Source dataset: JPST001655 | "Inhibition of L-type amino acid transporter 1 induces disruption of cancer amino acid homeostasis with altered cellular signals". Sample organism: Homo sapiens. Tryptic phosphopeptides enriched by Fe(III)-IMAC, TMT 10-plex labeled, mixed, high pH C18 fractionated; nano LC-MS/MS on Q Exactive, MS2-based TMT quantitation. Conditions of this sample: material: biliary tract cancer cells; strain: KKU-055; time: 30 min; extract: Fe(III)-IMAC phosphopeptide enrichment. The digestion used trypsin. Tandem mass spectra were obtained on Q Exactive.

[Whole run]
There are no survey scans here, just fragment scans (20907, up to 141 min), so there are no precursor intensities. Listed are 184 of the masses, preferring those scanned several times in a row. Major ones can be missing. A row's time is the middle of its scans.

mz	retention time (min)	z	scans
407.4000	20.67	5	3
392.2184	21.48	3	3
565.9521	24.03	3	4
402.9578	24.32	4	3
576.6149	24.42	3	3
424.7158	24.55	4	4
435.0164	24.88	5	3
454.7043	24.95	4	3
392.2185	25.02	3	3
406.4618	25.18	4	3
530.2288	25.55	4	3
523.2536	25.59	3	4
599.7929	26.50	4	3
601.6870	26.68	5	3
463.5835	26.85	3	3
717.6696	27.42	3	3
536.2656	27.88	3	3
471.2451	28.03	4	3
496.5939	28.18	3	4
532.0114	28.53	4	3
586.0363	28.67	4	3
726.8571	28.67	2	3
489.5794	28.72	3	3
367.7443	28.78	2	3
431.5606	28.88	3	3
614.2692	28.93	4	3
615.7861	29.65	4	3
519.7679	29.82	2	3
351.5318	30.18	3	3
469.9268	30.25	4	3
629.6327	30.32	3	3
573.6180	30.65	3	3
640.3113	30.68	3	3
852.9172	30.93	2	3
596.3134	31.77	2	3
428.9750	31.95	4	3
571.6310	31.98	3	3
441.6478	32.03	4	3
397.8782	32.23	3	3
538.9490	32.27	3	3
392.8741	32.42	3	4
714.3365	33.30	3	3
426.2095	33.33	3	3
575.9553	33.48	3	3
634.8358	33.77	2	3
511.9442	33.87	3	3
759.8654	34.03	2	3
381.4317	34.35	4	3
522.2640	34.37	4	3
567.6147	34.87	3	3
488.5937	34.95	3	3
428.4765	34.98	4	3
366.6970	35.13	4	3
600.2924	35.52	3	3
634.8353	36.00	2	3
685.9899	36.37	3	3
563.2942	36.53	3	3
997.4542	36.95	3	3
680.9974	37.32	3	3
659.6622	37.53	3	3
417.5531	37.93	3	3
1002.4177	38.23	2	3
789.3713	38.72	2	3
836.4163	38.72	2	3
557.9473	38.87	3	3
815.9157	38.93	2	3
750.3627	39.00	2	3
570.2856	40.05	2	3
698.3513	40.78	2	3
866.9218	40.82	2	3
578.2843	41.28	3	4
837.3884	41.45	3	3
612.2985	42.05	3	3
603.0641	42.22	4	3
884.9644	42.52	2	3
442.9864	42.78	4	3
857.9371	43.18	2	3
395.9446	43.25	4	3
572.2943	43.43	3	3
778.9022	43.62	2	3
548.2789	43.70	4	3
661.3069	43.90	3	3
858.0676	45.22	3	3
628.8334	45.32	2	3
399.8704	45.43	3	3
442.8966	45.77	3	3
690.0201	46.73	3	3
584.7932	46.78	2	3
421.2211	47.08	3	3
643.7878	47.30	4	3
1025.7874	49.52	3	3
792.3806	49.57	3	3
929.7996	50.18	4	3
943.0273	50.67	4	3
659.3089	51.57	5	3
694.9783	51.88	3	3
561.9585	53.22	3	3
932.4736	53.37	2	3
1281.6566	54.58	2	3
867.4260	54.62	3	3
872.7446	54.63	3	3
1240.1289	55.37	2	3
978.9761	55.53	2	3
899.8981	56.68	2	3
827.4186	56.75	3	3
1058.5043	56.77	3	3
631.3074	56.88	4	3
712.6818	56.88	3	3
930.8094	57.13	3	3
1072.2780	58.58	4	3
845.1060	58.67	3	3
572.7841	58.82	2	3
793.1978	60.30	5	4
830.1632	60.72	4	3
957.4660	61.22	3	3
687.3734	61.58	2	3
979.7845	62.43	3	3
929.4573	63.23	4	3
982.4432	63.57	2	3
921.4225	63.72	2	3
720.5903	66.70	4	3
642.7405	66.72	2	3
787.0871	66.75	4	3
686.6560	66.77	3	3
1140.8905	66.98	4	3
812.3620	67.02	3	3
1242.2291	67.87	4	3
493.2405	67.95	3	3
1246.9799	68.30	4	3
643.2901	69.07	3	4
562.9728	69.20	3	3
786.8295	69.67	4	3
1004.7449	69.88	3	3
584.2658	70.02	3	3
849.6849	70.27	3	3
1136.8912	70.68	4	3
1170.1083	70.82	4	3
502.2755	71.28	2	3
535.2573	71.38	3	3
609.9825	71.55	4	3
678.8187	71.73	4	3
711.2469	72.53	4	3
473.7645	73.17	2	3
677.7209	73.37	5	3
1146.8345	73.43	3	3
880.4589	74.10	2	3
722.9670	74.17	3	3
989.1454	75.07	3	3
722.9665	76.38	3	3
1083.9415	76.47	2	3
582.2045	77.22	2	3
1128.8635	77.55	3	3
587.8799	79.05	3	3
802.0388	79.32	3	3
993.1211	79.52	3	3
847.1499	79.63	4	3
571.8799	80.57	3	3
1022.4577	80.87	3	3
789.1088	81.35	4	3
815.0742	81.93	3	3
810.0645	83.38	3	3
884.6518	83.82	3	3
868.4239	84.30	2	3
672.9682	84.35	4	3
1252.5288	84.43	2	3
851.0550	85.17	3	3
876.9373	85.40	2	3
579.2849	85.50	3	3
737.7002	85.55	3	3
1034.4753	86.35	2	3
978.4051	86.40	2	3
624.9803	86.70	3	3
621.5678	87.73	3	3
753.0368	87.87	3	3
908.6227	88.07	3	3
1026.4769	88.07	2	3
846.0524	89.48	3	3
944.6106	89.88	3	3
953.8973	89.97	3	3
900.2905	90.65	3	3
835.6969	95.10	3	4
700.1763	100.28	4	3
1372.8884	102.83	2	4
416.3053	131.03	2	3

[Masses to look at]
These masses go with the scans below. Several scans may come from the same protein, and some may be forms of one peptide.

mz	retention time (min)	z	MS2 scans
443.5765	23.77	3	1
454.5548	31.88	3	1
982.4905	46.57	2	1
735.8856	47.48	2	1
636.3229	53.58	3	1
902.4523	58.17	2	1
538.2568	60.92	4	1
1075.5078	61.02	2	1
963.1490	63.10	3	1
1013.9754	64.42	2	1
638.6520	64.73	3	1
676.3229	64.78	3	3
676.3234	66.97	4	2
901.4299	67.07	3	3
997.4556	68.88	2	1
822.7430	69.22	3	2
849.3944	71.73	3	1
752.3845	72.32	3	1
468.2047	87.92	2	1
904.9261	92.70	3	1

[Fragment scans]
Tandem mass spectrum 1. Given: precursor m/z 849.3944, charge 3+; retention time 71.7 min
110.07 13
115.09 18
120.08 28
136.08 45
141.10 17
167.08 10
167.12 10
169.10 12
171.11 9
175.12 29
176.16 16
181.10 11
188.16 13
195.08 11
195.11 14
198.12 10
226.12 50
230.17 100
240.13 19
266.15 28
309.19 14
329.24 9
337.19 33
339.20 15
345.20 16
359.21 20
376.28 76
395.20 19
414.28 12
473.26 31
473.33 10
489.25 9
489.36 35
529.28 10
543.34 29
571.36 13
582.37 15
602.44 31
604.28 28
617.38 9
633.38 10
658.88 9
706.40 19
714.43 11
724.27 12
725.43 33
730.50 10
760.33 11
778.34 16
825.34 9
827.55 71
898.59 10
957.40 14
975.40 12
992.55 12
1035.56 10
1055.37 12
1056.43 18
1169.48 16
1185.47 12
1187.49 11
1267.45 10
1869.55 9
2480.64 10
Candidate: (+229.16)-ES(+79.97)ESESDET(+79.97)PPAAPQLIK(+229.16)
Confidence in the match: tentative, 60%
Could also be: (+229.16)-ES(+79.97)ES(+79.97)ESDETPPAAPQLIK(+229.16) [doubtful, 20%]; (+229.16)-ESES(+79.97)ESDET(+79.97)PPAAPQLIK(+229.16) [doubtful, 10%]; (+229.16)-ES(+79.97)ESES(+79.97)DETPPAAPQLIK(+229.16) [doubtful, 5%]
Too few site-determining ions to place the modification firmly.
Source protein: H/ACA ribonucleoprotein complex subunit DKC1 (DKC1, O60832)
Matched peaks, assuming the first: tag ion at 230.17, int(PAA) at 240.13, int(PPA) at 266.15, int(PPAA) at 337.19, int(PQL) at 339.20, b1 at 359.21, y1 at 376.28, y5²⁺ at 414.28, y2 at 489.36, y9²⁺ at 582.37, y3 at 602.44, b4-H2O at 724.27, y4 at 730.50, y5 at 827.55, y6 at 898.59, b7-H3PO4 at 975.40, b7-H2O at 1055.37

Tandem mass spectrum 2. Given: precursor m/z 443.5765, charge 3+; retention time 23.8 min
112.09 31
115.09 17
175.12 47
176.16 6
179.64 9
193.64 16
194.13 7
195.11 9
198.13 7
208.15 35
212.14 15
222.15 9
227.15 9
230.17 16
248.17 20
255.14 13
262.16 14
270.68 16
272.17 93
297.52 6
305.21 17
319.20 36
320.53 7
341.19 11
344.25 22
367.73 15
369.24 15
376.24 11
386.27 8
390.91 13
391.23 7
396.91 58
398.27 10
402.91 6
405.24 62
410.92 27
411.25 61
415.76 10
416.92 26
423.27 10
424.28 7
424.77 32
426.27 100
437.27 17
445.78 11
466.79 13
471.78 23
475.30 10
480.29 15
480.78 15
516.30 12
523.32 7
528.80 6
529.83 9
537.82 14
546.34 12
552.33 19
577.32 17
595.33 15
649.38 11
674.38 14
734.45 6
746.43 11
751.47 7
Candidate: (+229.16)-RGPPPPRS(+79.97)R
Confidence in the match: confident, 98%
Could also be: nothing close
Source protein: RNA-binding motif protein, X-linked-like-2 (RBMXL2, O75526)
Matched peaks: immonium R-NH3 at 112.09, y1 at 175.12, b1²⁺ at 193.64, b2²⁺ at 222.15, tag ion at 230.17, b3-NH3²⁺ at 262.16, b3²⁺ at 270.68, b4²⁺ at 319.20, b5²⁺ at 367.73, b1 at 386.27, prec-H3PO4³⁺ at 410.92, b2-NH3 at 426.27, b3-NH3 at 523.32, b5 at 734.45

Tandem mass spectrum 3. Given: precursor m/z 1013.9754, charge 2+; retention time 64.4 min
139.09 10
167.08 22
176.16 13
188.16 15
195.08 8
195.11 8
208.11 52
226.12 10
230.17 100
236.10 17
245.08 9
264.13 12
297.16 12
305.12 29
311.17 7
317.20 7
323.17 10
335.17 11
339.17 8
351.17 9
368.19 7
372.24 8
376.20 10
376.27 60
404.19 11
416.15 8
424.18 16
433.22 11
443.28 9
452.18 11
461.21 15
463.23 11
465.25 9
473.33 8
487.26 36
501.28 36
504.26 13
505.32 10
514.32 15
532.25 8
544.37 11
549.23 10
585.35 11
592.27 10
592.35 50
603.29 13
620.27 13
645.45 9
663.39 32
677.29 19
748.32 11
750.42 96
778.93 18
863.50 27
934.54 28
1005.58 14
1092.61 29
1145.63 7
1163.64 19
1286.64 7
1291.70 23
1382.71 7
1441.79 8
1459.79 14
Candidate: (+42.01)-SSSS(+79.97)PPAGAASAAISASEK(+229.16)
Confidence in the match: leaning, 70%
Could also be: (+42.01)-SS(+79.97)SSPPAGAASAAISASEK(+229.16) [doubtful, 10%]; (+42.01)-SSS(+79.97)SPPAGAASAAISASEK(+229.16) [doubtful, 10%]; (+42.01)-S(+79.97)SSSPPAGAASAAISASEK(+229.16) [doubtful, 5%]
Too few site-determining ions to place the modification firmly.
Source protein: Serine/threonine-protein phosphatase 2A 56 kDa regulatory subunit alpha isoform (PPP2R5A, Q15172)
Matched peaks, assuming the first: int(PAG) at 226.12, tag ion at 230.17, int(PAGA) at 297.16, int(PPAG) at 323.17, int(PAGAA) at 368.19, y1 at 376.27, int(PPAGAA) at 465.25, y2 at 505.32, y3 at 592.35, y4 at 663.39, y5 at 750.42, y15²⁺ at 778.93, y6 at 863.50, y7 at 934.54, y8 at 1005.58, y9 at 1092.61, y10-H2O at 1145.63, y10 at 1163.64, y12 at 1291.70, y14-H2O at 1441.79, y14 at 1459.79

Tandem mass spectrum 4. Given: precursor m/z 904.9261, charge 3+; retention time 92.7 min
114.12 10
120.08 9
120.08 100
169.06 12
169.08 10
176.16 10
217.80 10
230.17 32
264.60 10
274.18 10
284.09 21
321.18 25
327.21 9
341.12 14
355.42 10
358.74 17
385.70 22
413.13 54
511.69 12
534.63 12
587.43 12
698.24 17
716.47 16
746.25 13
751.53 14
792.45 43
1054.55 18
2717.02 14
Candidate: no reliable match

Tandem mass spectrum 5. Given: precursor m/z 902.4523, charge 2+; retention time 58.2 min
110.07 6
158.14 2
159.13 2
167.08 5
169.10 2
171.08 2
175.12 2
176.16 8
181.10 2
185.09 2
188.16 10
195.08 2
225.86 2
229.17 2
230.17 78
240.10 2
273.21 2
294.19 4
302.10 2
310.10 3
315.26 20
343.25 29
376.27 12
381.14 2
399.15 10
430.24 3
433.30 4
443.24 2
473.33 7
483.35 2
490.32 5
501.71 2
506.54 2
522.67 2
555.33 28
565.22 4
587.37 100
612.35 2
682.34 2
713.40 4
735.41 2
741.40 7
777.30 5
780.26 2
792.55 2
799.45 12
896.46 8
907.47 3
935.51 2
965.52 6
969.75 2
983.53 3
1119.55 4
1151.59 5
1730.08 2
Candidate: (+229.16)-LPN(+0.98)GEPS(+79.97)PDPGGK(+229.16)
Confidence in the match: fairly confident, 90%
Could also be: nothing close
Source protein: TSC22 domain family protein 4 (TSC22D4, Q9Y3Q8)
Matched peaks: tag ion at 230.17, int(N(+0.98)GE) at 302.10, a1 at 315.26, b1 at 343.25, y1 at 376.27, int(PN(+0.98)GE) at 399.15, y2 at 433.30, y3 at 490.32, b3 at 555.33, y4 at 587.37, b4 at 612.35, y12-H3PO4²⁺ at 682.34, a5 at 713.40, b5 at 741.40, y6 at 799.45, b7-H3PO4 at 907.47, y8-H3PO4 at 965.52, b9-H3PO4 at 1119.55, y10-H3PO4 at 1151.59

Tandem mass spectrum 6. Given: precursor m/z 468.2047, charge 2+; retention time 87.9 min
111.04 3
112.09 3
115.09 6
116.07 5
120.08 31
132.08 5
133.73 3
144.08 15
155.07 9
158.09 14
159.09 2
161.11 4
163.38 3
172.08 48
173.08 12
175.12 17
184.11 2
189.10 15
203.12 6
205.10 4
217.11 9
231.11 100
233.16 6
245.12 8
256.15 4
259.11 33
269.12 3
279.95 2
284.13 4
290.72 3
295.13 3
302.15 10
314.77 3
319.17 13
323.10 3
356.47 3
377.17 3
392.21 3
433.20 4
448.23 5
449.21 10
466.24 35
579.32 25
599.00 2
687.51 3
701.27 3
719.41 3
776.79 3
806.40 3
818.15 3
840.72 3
Candidate: (+42.01)-S(+79.97)FLFGSR
Confidence in the match: confident, 99%
Could also be: nothing close
Source protein: MOB kinase activator 1B (MOB1B, Q7L9L4)
Matched peaks: immonium R-NH3 at 112.09, immonium F at 120.08, y1-NH3 at 158.09, y1 at 175.12, y2-NH3 at 245.12, b2-H3PO4 at 259.11, y3-NH3 at 302.15, y3 at 319.17, y4-H2O at 448.23, y4-NH3 at 449.21, y4 at 466.24, y5 at 579.32

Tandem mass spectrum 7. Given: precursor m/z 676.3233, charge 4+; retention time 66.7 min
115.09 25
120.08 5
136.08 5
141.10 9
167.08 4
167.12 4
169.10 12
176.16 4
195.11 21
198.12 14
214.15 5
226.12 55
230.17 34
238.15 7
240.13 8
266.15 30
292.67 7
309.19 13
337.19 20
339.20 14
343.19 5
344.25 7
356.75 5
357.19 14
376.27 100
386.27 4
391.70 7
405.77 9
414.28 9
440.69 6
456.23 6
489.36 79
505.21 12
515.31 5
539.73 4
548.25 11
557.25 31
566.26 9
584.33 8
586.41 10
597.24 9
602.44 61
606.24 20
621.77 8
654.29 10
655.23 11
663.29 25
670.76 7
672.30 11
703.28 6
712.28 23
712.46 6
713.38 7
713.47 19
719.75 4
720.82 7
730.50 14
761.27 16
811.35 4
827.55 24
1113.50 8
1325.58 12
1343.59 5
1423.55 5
Candidate: (+229.16)-RES(+79.97)ES(+79.97)ESDETPPAAPQLIK(+229.16)
Confidence in the match: confident, 99%
Could also be: nothing close
Source protein: H/ACA ribonucleoprotein complex subunit DKC1 (DKC1, O60832)
Matched peaks: int(PA-CO) at 141.10, int(PP-CO) at 167.12, int(PA) at 169.10, int(PP) at 195.11, int(PQ-CO) at 198.12, int(PQ) at 226.12, tag ion at 230.17, int(PAA) at 240.13, int(PPA) at 266.15, b3-H3PO4²⁺ at 292.67, int(PPAA) at 337.19, int(PQL) at 339.20, b4-H3PO4²⁺ at 357.19, y1 at 376.27, b1 at 386.27, y5-NH3²⁺ at 405.77, y5²⁺ at 414.28, b5-H3PO4²⁺ at 440.69, y2 at 489.36, b6-H3PO4²⁺ at 505.21, b2 at 515.31, b3-H3PO4 at 584.33, y3 at 602.44, b8-H3PO4²⁺ at 606.24, b8²⁺ at 655.23, b9-H3PO4²⁺ at 670.76, b4-H3PO4 at 713.38, y4-NH3 at 713.47, b9²⁺ at 719.75, y4 at 730.50, b10-H2O²⁺ at 761.27, b4 at 811.35, y5 at 827.55

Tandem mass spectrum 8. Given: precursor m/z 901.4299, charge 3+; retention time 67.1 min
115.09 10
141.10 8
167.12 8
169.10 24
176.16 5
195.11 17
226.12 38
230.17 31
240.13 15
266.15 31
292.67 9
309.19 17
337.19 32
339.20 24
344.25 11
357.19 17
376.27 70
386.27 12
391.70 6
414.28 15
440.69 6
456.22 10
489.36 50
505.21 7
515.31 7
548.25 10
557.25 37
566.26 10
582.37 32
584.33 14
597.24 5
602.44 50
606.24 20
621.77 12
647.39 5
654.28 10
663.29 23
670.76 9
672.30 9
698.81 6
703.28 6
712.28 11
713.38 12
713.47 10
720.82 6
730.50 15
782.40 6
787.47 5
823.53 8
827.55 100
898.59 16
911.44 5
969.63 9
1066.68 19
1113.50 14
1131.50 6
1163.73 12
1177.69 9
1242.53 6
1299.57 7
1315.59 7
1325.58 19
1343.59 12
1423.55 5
Same neutral mass as scan 7, in a different charge state and at about the same time. Shared peaks include scan 7's b1, b2, y1, y2, y3, y4, y5 and y5²⁺.
Candidate: (+229.16)-RES(+79.97)ES(+79.97)ESDETPPAAPQLIK(+229.16)
Confidence in the match: confident, 98%
Could also be: nothing close
Source protein: H/ACA ribonucleoprotein complex subunit DKC1 (DKC1, O60832)
Matched peaks: int(PA-CO) at 141.10, int(PP-CO) at 167.12, int(PA) at 169.10, int(PP) at 195.11, int(PQ) at 226.12, tag ion at 230.17, int(PAA) at 240.13, int(PPA) at 266.15, b3-H3PO4²⁺ at 292.67, int(PPAA) at 337.19, int(PQL) at 339.20, b4-H3PO4²⁺ at 357.19, y1 at 376.27, b1 at 386.27, y5²⁺ at 414.28, b5-H3PO4²⁺ at 440.69, y2 at 489.36, b6-H3PO4²⁺ at 505.21, b2 at 515.31, y9²⁺ at 582.37, b3-H3PO4 at 584.33, y3 at 602.44, b8-H3PO4²⁺ at 606.24, b9-H3PO4²⁺ at 670.76, b4-H3PO4 at 713.38, y4-NH3 at 713.47, y4 at 730.50, y5 at 827.55, y6 at 898.59, y7 at 969.63, y8 at 1066.68, y9 at 1163.73

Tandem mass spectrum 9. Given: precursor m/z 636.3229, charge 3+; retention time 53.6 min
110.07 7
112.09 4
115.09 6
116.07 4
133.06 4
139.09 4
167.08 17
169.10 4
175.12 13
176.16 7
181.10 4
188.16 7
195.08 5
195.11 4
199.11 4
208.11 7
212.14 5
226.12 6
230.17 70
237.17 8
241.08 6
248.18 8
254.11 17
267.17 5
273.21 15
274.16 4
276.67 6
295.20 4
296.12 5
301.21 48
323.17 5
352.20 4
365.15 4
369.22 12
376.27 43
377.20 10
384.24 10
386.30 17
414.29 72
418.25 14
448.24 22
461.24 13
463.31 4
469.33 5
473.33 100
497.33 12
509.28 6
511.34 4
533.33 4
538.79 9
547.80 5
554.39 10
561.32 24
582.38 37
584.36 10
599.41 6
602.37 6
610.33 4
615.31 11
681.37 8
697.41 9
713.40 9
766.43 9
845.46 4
Candidate: (+229.16)-AIPADS(+79.97)PTDQEPK(+229.16)
Confidence in the match: fairly confident, 95%
Could also be: nothing close
Source protein: Choline/ethanolamine transporter FLVCR1 (FLVCR1, Q9Y5Y0)
Matched peaks: int(PA) at 169.10, int(PT-H2O) at 181.10, int(PT) at 199.11, tag ion at 230.17, y2²⁺ at 237.17, a1 at 273.21, b1 at 301.21, y1 at 376.27, a2 at 386.30, b2 at 414.29, y2 at 473.33, b3 at 511.34, a4 at 554.39, b4 at 582.38, y3-H2O at 584.36, y3 at 602.37, b5 at 697.41, y4-NH3 at 713.40, b6-H3PO4 at 766.43, y5 at 845.46

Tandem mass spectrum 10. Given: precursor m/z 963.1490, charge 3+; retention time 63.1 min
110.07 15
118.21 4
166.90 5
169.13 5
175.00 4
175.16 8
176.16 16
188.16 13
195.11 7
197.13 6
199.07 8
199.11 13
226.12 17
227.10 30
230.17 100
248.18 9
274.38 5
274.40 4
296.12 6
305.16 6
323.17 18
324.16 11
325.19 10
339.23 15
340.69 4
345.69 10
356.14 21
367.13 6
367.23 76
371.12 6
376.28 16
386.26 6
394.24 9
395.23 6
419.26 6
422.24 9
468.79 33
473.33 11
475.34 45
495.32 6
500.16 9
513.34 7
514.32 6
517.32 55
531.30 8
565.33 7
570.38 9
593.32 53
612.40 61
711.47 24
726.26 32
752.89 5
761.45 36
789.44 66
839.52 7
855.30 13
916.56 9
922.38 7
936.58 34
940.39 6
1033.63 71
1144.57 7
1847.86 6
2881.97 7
Candidate: (+229.16)-HPEPVPEEGS(+79.97)EDELPPQVHK(+229.16)V
Confidence in the match: confident, 99%
Could also be: nothing close
Source protein: Autophagy-related protein 9A (ATG9A, Q7Z3C6)
Matched peaks: immonium H at 110.07, int(PV-CO) at 169.13, int(PP) at 195.11, int(PV) at 197.13, int(PE-CO) at 199.11, int(PQ) at 226.12, int(PE) at 227.10, tag ion at 230.17, int(PPQ) at 323.17, int(PEP) at 324.16, int(PQV) at 325.19, a1 at 339.23, b4²⁺ at 345.69, int(PEE) at 356.14, b1 at 367.23, b5²⁺ at 395.23, int(PPQV) at 422.24, y6²⁺ at 468.79, y2 at 475.34, int(HK(+229.16)) at 495.32, y7²⁺ at 517.32, a3 at 565.33, b3 at 593.32, y3 at 612.40, y4 at 711.47, a5 at 761.45, b5 at 789.44, y5 at 839.52, int(PPQVHK(+229.16)) at 916.56, y6 at 936.58, y7 at 1033.63, b8 at 1144.57

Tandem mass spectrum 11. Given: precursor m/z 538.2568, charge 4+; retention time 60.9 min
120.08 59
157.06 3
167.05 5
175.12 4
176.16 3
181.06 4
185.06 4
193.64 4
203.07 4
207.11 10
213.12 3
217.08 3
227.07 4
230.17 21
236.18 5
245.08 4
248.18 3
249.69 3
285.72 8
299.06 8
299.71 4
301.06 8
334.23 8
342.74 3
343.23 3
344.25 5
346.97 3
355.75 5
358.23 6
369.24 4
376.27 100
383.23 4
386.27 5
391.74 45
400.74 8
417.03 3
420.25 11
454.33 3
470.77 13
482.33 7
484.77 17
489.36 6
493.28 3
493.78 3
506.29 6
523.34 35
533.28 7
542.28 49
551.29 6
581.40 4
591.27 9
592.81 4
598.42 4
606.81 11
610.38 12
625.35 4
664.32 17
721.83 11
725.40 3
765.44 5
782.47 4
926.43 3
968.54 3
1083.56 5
Candidate: (+229.16)-RIVS(+79.97)DGEDEDDSFK(+229.16)
Confidence in the match: confident, 99%
Could also be: nothing close
Source protein: DNA excision repair protein ERCC-6-like (ERCC6L, Q2NKX8)
Matched peaks: immonium F at 120.08, int(DS-H2O) at 185.06, b1²⁺ at 193.64, int(DS) at 203.07, int(ED-CO) at 217.08, int(ED-H2O) at 227.07, tag ion at 230.17, int(ED) at 245.08, b3²⁺ at 299.71, b4-H3PO4²⁺ at 334.23, y1 at 376.27, b1 at 386.27, b5-H3PO4²⁺ at 391.74, b6-H3PO4²⁺ at 420.25, b2-NH3 at 482.33, b7-H3PO4²⁺ at 484.77, y2 at 523.34, b8-H3PO4²⁺ at 542.28, b3-NH3 at 581.40, b8²⁺ at 591.27, b3 at 598.42, b9-H3PO4²⁺ at 606.81, y3 at 610.38, b10-H3PO4²⁺ at 664.32, b11-H3PO4²⁺ at 721.83, y4 at 725.40, b5-H3PO4 at 782.47, b7-H3PO4 at 968.54, b8-H3PO4 at 1083.56

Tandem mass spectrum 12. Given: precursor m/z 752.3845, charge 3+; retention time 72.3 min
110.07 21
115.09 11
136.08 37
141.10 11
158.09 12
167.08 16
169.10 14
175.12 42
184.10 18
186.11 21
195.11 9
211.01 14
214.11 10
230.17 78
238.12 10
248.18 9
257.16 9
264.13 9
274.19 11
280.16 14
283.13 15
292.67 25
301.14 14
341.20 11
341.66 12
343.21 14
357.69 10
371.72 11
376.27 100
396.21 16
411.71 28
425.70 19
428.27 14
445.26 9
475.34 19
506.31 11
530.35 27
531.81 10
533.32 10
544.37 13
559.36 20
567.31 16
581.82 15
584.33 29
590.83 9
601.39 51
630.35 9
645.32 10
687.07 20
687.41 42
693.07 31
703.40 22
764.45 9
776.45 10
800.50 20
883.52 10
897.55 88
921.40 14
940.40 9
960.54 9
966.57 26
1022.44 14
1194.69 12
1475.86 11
Candidate: unidentified

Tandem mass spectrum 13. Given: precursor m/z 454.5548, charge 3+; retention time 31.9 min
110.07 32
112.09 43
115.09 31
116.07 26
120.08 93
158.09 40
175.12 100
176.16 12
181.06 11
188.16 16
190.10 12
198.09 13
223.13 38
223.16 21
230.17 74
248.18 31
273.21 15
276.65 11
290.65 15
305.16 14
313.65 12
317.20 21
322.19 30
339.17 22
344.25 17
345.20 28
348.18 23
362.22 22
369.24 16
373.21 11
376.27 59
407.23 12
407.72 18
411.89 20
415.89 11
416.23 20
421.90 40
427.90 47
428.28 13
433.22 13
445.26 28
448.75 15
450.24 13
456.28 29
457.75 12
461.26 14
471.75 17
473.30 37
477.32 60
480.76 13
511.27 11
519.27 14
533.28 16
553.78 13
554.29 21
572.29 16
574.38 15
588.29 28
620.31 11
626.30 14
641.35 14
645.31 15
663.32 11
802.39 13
Candidate: (+229.16)-RSQGSS(+79.97)QFR
Confidence in the match: fairly confident, 95%
Could also be: nothing close
Source protein: Serine/threonine-protein phosphatase 2A 56 kDa regulatory subunit alpha isoform (PPP2R5A, Q15172)
Matched peaks: immonium R-NH3 at 112.09, immonium F at 120.08, y1-NH3 at 158.09, y1 at 175.12, tag ion at 230.17, y2-NH3 at 305.16, y2 at 322.19, b5²⁺ at 373.21, b6-H3PO4²⁺ at 407.72, prec-H3PO4³⁺ at 421.90, y3-NH3 at 433.22, y3 at 450.24, b2-NH3 at 456.28, b7-H3PO4²⁺ at 471.75, b2 at 473.30, y4-H3PO4 at 519.27, b4-NH3 at 641.35, y6-H3PO4 at 663.32

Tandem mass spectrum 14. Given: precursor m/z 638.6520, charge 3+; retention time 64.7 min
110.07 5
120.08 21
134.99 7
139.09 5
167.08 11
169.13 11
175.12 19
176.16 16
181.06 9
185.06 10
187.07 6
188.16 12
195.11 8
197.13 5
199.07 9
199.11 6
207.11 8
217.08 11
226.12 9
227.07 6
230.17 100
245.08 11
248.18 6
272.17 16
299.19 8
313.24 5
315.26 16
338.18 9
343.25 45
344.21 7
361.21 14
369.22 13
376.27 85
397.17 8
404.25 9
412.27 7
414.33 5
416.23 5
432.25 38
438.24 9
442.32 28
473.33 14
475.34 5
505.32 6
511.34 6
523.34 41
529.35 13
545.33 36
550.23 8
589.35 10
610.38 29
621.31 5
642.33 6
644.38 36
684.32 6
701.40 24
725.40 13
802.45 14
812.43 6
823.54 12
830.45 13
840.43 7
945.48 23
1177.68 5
Compared with scan 11, this peptide measures about 236.06 Da lighter. Shared peaks include that scan's y1, y2, y3 and y4.
Candidate: (+229.16)-IVSDGEDEDDSFK(+229.16)
Confidence in the match: confident, 99%
Could also be: nothing close
Source protein: DNA excision repair protein ERCC-6-like (ERCC6L, Q2NKX8)
Matched peaks: immonium F at 120.08, int(GE) at 187.07, int(ED-CO) at 217.08, int(ED-H2O) at 227.07, tag ion at 230.17, int(ED) at 245.08, a1 at 315.26, b1 at 343.25, y1 at 376.27, a2 at 414.33, b2 at 442.32, b3-H2O at 511.34, y2 at 523.34, b3 at 529.35, y3 at 610.38, b4 at 644.38, b5 at 701.40, y4 at 725.40, a6 at 802.45, b6-H2O at 812.43, b6 at 830.45, y5 at 840.43, b7 at 945.48

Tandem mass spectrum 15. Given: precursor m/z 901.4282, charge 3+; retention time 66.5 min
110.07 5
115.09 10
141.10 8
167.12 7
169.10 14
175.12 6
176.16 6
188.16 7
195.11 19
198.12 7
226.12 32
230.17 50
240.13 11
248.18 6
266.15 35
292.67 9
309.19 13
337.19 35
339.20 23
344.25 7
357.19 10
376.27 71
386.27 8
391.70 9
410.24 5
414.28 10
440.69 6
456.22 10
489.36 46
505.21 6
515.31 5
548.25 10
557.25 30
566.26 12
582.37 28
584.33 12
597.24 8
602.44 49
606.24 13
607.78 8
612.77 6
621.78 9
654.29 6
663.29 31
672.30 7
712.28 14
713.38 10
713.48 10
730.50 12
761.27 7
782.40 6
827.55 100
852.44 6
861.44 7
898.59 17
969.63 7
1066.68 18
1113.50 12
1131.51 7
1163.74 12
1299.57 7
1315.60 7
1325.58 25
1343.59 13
The same neutral mass as scan 7, at another charge and at about the same time. The peaks in common include scan 7's b1, b2, y1, y2, y3, y4, y5 and y5²⁺.
Candidate: (+229.16)-RES(+79.97)ES(+79.97)ESDETPPAAPQLIK(+229.16)
Confidence in the match: fairly confident, 90%
Could also be: (+229.16)-RES(+79.97)ESESDET(+79.97)PPAAPQLIK(+229.16) [doubtful, 5%]
Too few site-determining ions to place the modification firmly.
Source protein: H/ACA ribonucleoprotein complex subunit DKC1 (DKC1, O60832)
Matched peaks, assuming the first: int(PA-CO) at 141.10, int(PP-CO) at 167.12, int(PA) at 169.10, int(PP) at 195.11, int(PQ-CO) at 198.12, int(PQ) at 226.12, tag ion at 230.17, int(PAA) at 240.13, int(PPA) at 266.15, b3-H3PO4²⁺ at 292.67, int(PPAA) at 337.19, int(PQL) at 339.20, b4-H3PO4²⁺ at 357.19, y1 at 376.27, b1 at 386.27, int(APQL) at 410.24, y5²⁺ at 414.28, b5-H3PO4²⁺ at 440.69, y2 at 489.36, b6-H3PO4²⁺ at 505.21, b2 at 515.31, y9²⁺ at 582.37, b3-H3PO4 at 584.33, y3 at 602.44, b8-H3PO4²⁺ at 606.24, b4-H3PO4 at 713.38, y4-NH3 at 713.48, y4 at 730.50, b10-H2O²⁺ at 761.27, y5 at 827.55, y6 at 898.59, y7 at 969.63, y8 at 1066.68, y9 at 1163.74

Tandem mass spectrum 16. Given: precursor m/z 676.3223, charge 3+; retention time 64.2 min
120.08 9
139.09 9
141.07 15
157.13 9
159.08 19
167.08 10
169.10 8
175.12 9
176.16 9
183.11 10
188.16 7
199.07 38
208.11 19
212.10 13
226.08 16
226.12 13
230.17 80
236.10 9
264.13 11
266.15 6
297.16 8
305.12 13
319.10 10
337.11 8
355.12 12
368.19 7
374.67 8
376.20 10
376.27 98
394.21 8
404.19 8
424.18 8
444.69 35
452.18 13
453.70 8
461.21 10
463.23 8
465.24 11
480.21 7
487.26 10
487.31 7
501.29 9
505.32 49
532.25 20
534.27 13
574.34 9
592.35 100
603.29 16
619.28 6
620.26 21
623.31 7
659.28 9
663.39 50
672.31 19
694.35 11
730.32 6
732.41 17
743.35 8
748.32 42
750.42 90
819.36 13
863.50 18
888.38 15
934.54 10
Candidate: (+42.01)-SSSS(+79.97)PPAGAASAAISASEK(+229.16)
Confidence in the match: tentative, 55%
Could also be: (+42.01)-SS(+79.97)SSPPAGAASAAISASEK(+229.16) [doubtful, 10%]; (+42.01)-SSSSPPAGAAS(+79.97)AAISASEK(+229.16) [doubtful, 10%]; (+42.01)-SSS(+79.97)SPPAGAASAAISASEK(+229.16) [doubtful, 5%]
Too few site-determining ions to place the modification firmly.
Source protein: Serine/threonine-protein phosphatase 2A 56 kDa regulatory subunit alpha isoform (PPP2R5A, Q15172)
Matched peaks, assuming the first: int(AS-H2O) at 141.07, int(AS) at 159.08, int(PA) at 169.10, b2-H2O at 199.07, int(PAG) at 226.12, tag ion at 230.17, int(PPA) at 266.15, int(PAGA) at 297.16, int(PAGAA) at 368.19, y1 at 376.27, int(PPAGA) at 394.21, int(PPAGAA) at 465.24, y2-H2O at 487.31, y2 at 505.32, y3-H2O at 574.34, y3 at 592.35, y4 at 663.39, y5-H2O at 732.41, y5 at 750.42, y6 at 863.50, y7 at 934.54

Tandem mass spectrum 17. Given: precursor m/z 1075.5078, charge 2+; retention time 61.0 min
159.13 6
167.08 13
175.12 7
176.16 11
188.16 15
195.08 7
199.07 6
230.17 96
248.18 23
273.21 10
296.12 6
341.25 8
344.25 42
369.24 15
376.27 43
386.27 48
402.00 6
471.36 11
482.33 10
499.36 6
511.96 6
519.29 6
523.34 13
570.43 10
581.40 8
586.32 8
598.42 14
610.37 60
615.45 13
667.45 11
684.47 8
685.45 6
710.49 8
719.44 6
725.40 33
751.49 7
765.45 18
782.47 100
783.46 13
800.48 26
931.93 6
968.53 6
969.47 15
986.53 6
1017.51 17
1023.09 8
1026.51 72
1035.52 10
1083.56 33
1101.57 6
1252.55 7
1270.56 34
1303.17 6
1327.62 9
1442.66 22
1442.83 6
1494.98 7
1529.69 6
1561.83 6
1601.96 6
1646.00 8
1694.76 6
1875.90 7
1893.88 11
The same neutral mass as scan 11, at another charge and at about the same time. Recurring here: scan 11's b1, b3, y1, y2, y3 and y4.
Candidate: (+229.16)-RIVS(+79.97)DGEDEDDSFK(+229.16)
Confidence in the match: confident, 99%
Could also be: nothing close
Source protein: DNA excision repair protein ERCC-6-like (ERCC6L, Q2NKX8)
Matched peaks: tag ion at 230.17, y1 at 376.27, b1 at 386.27, a2 at 471.36, b2-NH3 at 482.33, b2 at 499.36, y2 at 523.34, a3 at 570.43, b3-NH3 at 581.40, b3 at 598.42, y3 at 610.37, b4-H3PO4 at 667.45, y4 at 725.40, b5-H3PO4 at 782.47, b7-H3PO4 at 968.53, y6 at 969.47, prec-H3PO4²⁺ at 1026.51, b8-H3PO4 at 1083.56, y9-H2O at 1252.55, y9 at 1270.56, b10-H3PO4 at 1327.62, b11-H3PO4 at 1442.66, b12-H3PO4 at 1529.69

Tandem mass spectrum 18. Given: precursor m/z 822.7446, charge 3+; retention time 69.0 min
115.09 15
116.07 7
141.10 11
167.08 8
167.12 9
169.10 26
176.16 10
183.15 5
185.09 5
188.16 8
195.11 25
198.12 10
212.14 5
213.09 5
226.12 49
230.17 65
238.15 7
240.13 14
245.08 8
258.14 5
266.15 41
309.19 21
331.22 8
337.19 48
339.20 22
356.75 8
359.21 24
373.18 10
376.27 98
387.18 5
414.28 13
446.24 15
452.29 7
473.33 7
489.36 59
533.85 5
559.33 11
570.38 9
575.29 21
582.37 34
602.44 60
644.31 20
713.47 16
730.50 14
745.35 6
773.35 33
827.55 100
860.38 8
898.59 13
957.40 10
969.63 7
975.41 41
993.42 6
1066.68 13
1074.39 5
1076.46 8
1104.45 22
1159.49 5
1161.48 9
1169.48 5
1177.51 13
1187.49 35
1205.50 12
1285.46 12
Relative to scan 15, this peptide measures about 236.05 Da lighter. The peaks in common include that scan's y3, y4, y5, y5²⁺, y6, y7, y8 and y9²⁺.
Candidate: (+229.16)-ESES(+79.97)ESDETPPAAPQLIK(+229.16)
Confidence in the match: fairly confident, 85%
Could also be: nothing close
Source protein: H/ACA ribonucleoprotein complex subunit DKC1 (DKC1, O60832)
Matched peaks: int(PA-CO) at 141.10, int(PP-CO) at 167.12, int(PA) at 169.10, int(PP) at 195.11, int(PQ-CO) at 198.12, int(PQ) at 226.12, tag ion at 230.17, int(PAA) at 240.13, int(DE) at 245.08, int(PPA) at 266.15, a1 at 331.22, int(PPAA) at 337.19, int(PQL) at 339.20, b1 at 359.21, y1 at 376.27, y5²⁺ at 414.28, b2 at 446.24, int(PQLI) at 452.29, y2 at 489.36, y8²⁺ at 533.85, b3 at 575.29, y9²⁺ at 582.37, y3 at 602.44, b4-H3PO4 at 644.31, y4-NH3 at 713.47, y4 at 730.50, b5-H3PO4 at 773.35, y5 at 827.55, b6-H3PO4 at 860.38, y6 at 898.59, y7 at 969.63, b7-H3PO4 at 975.41, y8 at 1066.68, b8-H3PO4 at 1104.45, b9-H3PO4 at 1205.50, b9-H2O at 1285.46

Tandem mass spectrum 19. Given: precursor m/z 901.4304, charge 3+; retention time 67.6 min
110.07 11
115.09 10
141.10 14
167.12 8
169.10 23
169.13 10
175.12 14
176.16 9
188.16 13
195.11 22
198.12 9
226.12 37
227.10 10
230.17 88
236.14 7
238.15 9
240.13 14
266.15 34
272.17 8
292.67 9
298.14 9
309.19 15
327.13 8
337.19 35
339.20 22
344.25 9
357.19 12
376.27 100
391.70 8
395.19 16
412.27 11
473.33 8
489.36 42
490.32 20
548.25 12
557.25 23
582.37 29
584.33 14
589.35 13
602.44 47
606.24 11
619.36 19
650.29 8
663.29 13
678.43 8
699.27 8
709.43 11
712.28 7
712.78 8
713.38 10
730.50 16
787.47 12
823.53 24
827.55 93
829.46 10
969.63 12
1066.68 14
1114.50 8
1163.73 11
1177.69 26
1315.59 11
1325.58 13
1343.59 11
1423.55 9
Same precursor as scan 8. A modification may sit on another residue here, which would move the fragments between the two sites. The peaks in common include that scan's y2, y3, y4, y5, y7, y8, y9 and y9²⁺.
Candidate: (+229.16)-RES(+79.97)ESES(+79.97)DETPPAAPQLIK(+229.16)
Confidence in the match: tentative, 55%
Could also be: (+229.16)-RES(+79.97)ES(+79.97)ESDETPPAAPQLIK(+229.16) [tentative, 40%]; (+229.16)-RES(+79.97)ESESDET(+79.97)PPAAPQLIK(+229.16) [doubtful, 5%]
Too few site-determining ions to place the modification firmly.
Source protein: H/ACA ribonucleoprotein complex subunit DKC1 (DKC1, O60832)
Matched peaks, assuming the first: tag ion at 230.17, int(PAA) at 240.13, int(PPA) at 266.15, b3-H3PO4²⁺ at 292.67, int(PPAA) at 337.19, int(PQL) at 339.20, b4-H3PO4²⁺ at 357.19, y1 at 376.27, y2 at 489.36, y9²⁺ at 582.37, b3-H3PO4 at 584.33, y3 at 602.44, b8-H3PO4²⁺ at 606.24, b4-H3PO4 at 713.38, y4 at 730.50, y5 at 827.55, y7 at 969.63, y8 at 1066.68, y9 at 1163.73

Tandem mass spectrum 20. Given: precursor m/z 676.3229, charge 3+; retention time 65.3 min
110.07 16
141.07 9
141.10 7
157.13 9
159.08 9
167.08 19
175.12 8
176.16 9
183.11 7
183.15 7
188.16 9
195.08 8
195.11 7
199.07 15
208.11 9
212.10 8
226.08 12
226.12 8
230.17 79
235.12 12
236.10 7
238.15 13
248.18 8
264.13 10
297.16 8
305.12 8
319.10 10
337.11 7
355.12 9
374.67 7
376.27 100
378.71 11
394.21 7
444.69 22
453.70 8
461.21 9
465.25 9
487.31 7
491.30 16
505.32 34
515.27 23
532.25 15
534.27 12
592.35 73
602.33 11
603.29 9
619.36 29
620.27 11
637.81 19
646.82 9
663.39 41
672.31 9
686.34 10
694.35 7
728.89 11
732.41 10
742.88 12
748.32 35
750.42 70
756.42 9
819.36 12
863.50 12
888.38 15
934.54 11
Candidate: (+42.01)-SSSS(+79.97)PPAGAASAAISASEK(+229.16)
Confidence in the match: tentative, 50%
Could also be: (+42.01)-SSSSPPAGAAS(+79.97)AAISASEK(+229.16) [doubtful, 15%]; (+42.01)-SS(+79.97)SSPPAGAASAAISASEK(+229.16) [doubtful, 10%]; (+42.01)-SSS(+79.97)SPPAGAASAAISASEK(+229.16) [doubtful, 5%]
Too few site-determining ions to place the modification firmly.
Source protein: Serine/threonine-protein phosphatase 2A 56 kDa regulatory subunit alpha isoform (PPP2R5A, Q15172)
Matched peaks, assuming the first: b2-H2O at 199.07, int(PAG) at 226.12, tag ion at 230.17, int(PAGA) at 297.16, y1 at 376.27, int(PPAGA) at 394.21, int(PPAGAA) at 465.25, y2-H2O at 487.31, y2 at 505.32, y3 at 592.35, y4 at 663.39, y5-H2O at 732.41, y5 at 750.42, y6 at 863.50, y7 at 934.54

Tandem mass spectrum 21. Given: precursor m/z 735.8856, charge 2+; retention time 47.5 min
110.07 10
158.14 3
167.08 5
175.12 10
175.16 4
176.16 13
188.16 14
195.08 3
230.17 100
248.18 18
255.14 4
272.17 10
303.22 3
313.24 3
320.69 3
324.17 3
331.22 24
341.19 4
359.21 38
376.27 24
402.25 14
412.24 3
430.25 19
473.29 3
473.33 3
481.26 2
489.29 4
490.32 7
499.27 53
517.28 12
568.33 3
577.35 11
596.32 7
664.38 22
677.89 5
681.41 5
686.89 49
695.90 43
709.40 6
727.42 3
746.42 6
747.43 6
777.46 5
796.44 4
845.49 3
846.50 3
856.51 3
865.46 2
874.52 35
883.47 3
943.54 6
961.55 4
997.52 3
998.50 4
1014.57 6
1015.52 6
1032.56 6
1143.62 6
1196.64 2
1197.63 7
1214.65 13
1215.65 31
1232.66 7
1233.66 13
Candidate: (+229.16)-EAS(+79.97)PLSSNK(+229.16)
Confidence in the match: confident, 99%
Could also be: nothing close
Source protein: Zinc finger protein 711 (ZNF711, Q9Y462)
Matched peaks: tag ion at 230.17, a1 at 331.22, b1 at 359.21, y1 at 376.27, a2 at 402.25, b2-H2O at 412.24, b2 at 430.25, y2-NH3 at 473.29, y2 at 490.32, b3-H3PO4 at 499.27, y3 at 577.35, b4-H3PO4 at 596.32, y4 at 664.38, prec-H3PO4²⁺ at 686.89, b5-H3PO4 at 709.40, y5 at 777.46, b6-H3PO4 at 796.44, y6-H2O at 856.51, y6 at 874.52, b7-H3PO4 at 883.47, y7-H3PO4 at 943.54, y8-H3PO4 at 1014.57

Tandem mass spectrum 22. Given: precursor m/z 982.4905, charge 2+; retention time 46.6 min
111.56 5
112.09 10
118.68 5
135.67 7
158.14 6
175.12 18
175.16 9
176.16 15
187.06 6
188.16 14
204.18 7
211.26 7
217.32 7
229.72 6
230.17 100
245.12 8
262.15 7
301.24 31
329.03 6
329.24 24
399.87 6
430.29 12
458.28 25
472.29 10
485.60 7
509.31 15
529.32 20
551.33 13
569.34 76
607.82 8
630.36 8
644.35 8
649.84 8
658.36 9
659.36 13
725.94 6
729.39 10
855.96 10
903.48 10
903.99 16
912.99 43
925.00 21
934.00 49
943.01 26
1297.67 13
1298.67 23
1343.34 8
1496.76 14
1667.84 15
Candidate: (+229.16)-VEAEAGGSGART(+79.97)PPLSR
Confidence in the match: confident, 98%
Could also be: nothing close
Source protein: TSC22 domain family protein 4 (TSC22D4, Q9Y3Q8)
Matched peaks: immonium R-NH3 at 112.09, y1 at 175.12, tag ion at 230.17, y2-NH3 at 245.12, y2 at 262.15, a1 at 301.24, b1 at 329.24, a2 at 430.29, b2 at 458.28, y4 at 472.29, b3 at 529.32, y5-H2O at 551.33, y5 at 569.34, b11²⁺ at 607.82, a4 at 630.36, b4 at 658.36, b5 at 729.39, b12-H3PO4 at 1297.67

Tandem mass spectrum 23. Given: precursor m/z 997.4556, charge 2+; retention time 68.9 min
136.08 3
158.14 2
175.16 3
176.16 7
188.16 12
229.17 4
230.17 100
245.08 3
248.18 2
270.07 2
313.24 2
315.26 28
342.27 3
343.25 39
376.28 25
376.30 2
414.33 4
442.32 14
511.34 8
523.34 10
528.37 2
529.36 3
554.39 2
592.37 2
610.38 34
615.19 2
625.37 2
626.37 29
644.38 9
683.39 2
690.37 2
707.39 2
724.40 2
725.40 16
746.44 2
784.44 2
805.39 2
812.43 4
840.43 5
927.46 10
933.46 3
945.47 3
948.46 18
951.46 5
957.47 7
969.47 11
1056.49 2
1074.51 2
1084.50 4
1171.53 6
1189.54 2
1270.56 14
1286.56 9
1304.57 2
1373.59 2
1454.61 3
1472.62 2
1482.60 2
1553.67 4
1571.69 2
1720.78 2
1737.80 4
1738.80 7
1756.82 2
Against scan 14, this peptide measures about 79.96 Da heavier. The peaks in common include scan 14's b1, b2, y1, y2, y3, y4 and y5.
Candidate: (+229.16)-IVS(+79.97)DGEDEDDSFK(+229.16)
Confidence in the match: confident, 99%
Could also be: nothing close
Source protein: DNA excision repair protein ERCC-6-like (ERCC6L, Q2NKX8)
Matched peaks: tag ion at 230.17, int(ED) at 245.08, a1 at 315.26, b1 at 343.25, y1 at 376.28, a2 at 414.33, b2 at 442.32, b3-H3PO4 at 511.34, y2 at 523.34, y3-H2O at 592.37, y3 at 610.38, b4-H3PO4 at 626.37, b5-H3PO4 at 683.39, y4-H2O at 707.39, y4 at 725.40, b6-H3PO4 at 812.43, y5 at 840.43, b7-H3PO4 at 927.46, prec-H3PO4²⁺ at 948.46, y6-H2O at 951.46, y6 at 969.47, y7 at 1084.50, b9-H3PO4 at 1171.53, y9 at 1270.56, b10-H3PO4 at 1286.56, b11-H3PO4 at 1373.59, y11-H3PO4 at 1454.61, y12-H3PO4 at 1553.67

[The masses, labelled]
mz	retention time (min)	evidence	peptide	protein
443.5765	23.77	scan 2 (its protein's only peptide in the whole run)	(+229.16)-RGPPPPRS(+79.97)R	RBMXL2 (rests on one peptide)
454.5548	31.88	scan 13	(+229.16)-RSQGSS(+79.97)QFR	PPP2R5A
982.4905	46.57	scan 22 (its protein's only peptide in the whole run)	(+229.16)-VEAEAGGSGART(+79.97)PPLSR	TSC22D4 (rests on one peptide)
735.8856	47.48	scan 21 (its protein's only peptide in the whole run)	(+229.16)-EAS(+79.97)PLSSNK(+229.16)	ZNF711 (rests on one peptide)
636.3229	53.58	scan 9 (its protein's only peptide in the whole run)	(+229.16)-AIPADS(+79.97)PTDQEPK(+229.16)	FLVCR1 (rests on one peptide)
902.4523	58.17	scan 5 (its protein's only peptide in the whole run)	(+229.16)-LPN(+0.98)GEPS(+79.97)PDPGGK(+229.16)	TSC22D4 (rests on one peptide)
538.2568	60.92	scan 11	(+229.16)-RIVS(+79.97)DGEDEDDSFK(+229.16)	ERCC6L
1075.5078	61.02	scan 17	(+229.16)-RIVS(+79.97)DGEDEDDSFK(+229.16)	ERCC6L
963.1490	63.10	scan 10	(+229.16)-HPEPVPEEGS(+79.97)EDELPPQVHK(+229.16)V	ATG9A
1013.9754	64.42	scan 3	(+42.01)-SSSS(+79.97)PPAGAASAAISASEK(+229.16) (site uncertain)	PPP2R5A
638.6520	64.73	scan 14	(+229.16)-IVSDGEDEDDSFK(+229.16)	ERCC6L
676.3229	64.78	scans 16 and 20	(+42.01)-SSSS(+79.97)PPAGAASAAISASEK(+229.16) (site uncertain)	PPP2R5A
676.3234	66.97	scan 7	(+229.16)-RES(+79.97)ES(+79.97)ESDETPPAAPQLIK(+229.16)	DKC1
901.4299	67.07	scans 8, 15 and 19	(+229.16)-RES(+79.97)ES(+79.97)ESDETPPAAPQLIK(+229.16)	DKC1
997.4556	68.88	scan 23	(+229.16)-IVS(+79.97)DGEDEDDSFK(+229.16)	ERCC6L
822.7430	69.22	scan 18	(+229.16)-ESES(+79.97)ESDETPPAAPQLIK(+229.16)	DKC1
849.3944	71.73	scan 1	(+229.16)-ES(+79.97)ESESDET(+79.97)PPAAPQLIK(+229.16) (site uncertain)	DKC1
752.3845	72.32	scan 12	unknown	-
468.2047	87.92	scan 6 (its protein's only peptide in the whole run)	(+42.01)-S(+79.97)FLFGSR	MOB1B (rests on one peptide)
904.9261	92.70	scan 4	unknown	-

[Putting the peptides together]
- Scans 1, 7, 8, 15, 18 and 19: 2 peptides of H/ACA ribonucleoprotein complex subunit DKC1 (DKC1, O60832). These scans cover residues 449-467 of its 514 residues.
- Scans 3, 13, 16 and 20: 2 peptides of Serine/threonine-protein phosphatase 2A 56 kDa regulatory subunit alpha isoform (PPP2R5A, Q15172). These scans cover residues 2-20 and 37-45 of its 486 residues.
- Scans 5 and 22: 2 peptides of TSC22 domain family protein 4 (TSC22D4, Q9Y3Q8). These scans cover residues 43-55 and 218-234 of its 395 residues.
- Scans 11, 14, 17 and 23: 2 peptides of DNA excision repair protein ERCC-6-like (ERCC6L, Q2NKX8). These scans cover residues 1025-1038 of its 1250 residues.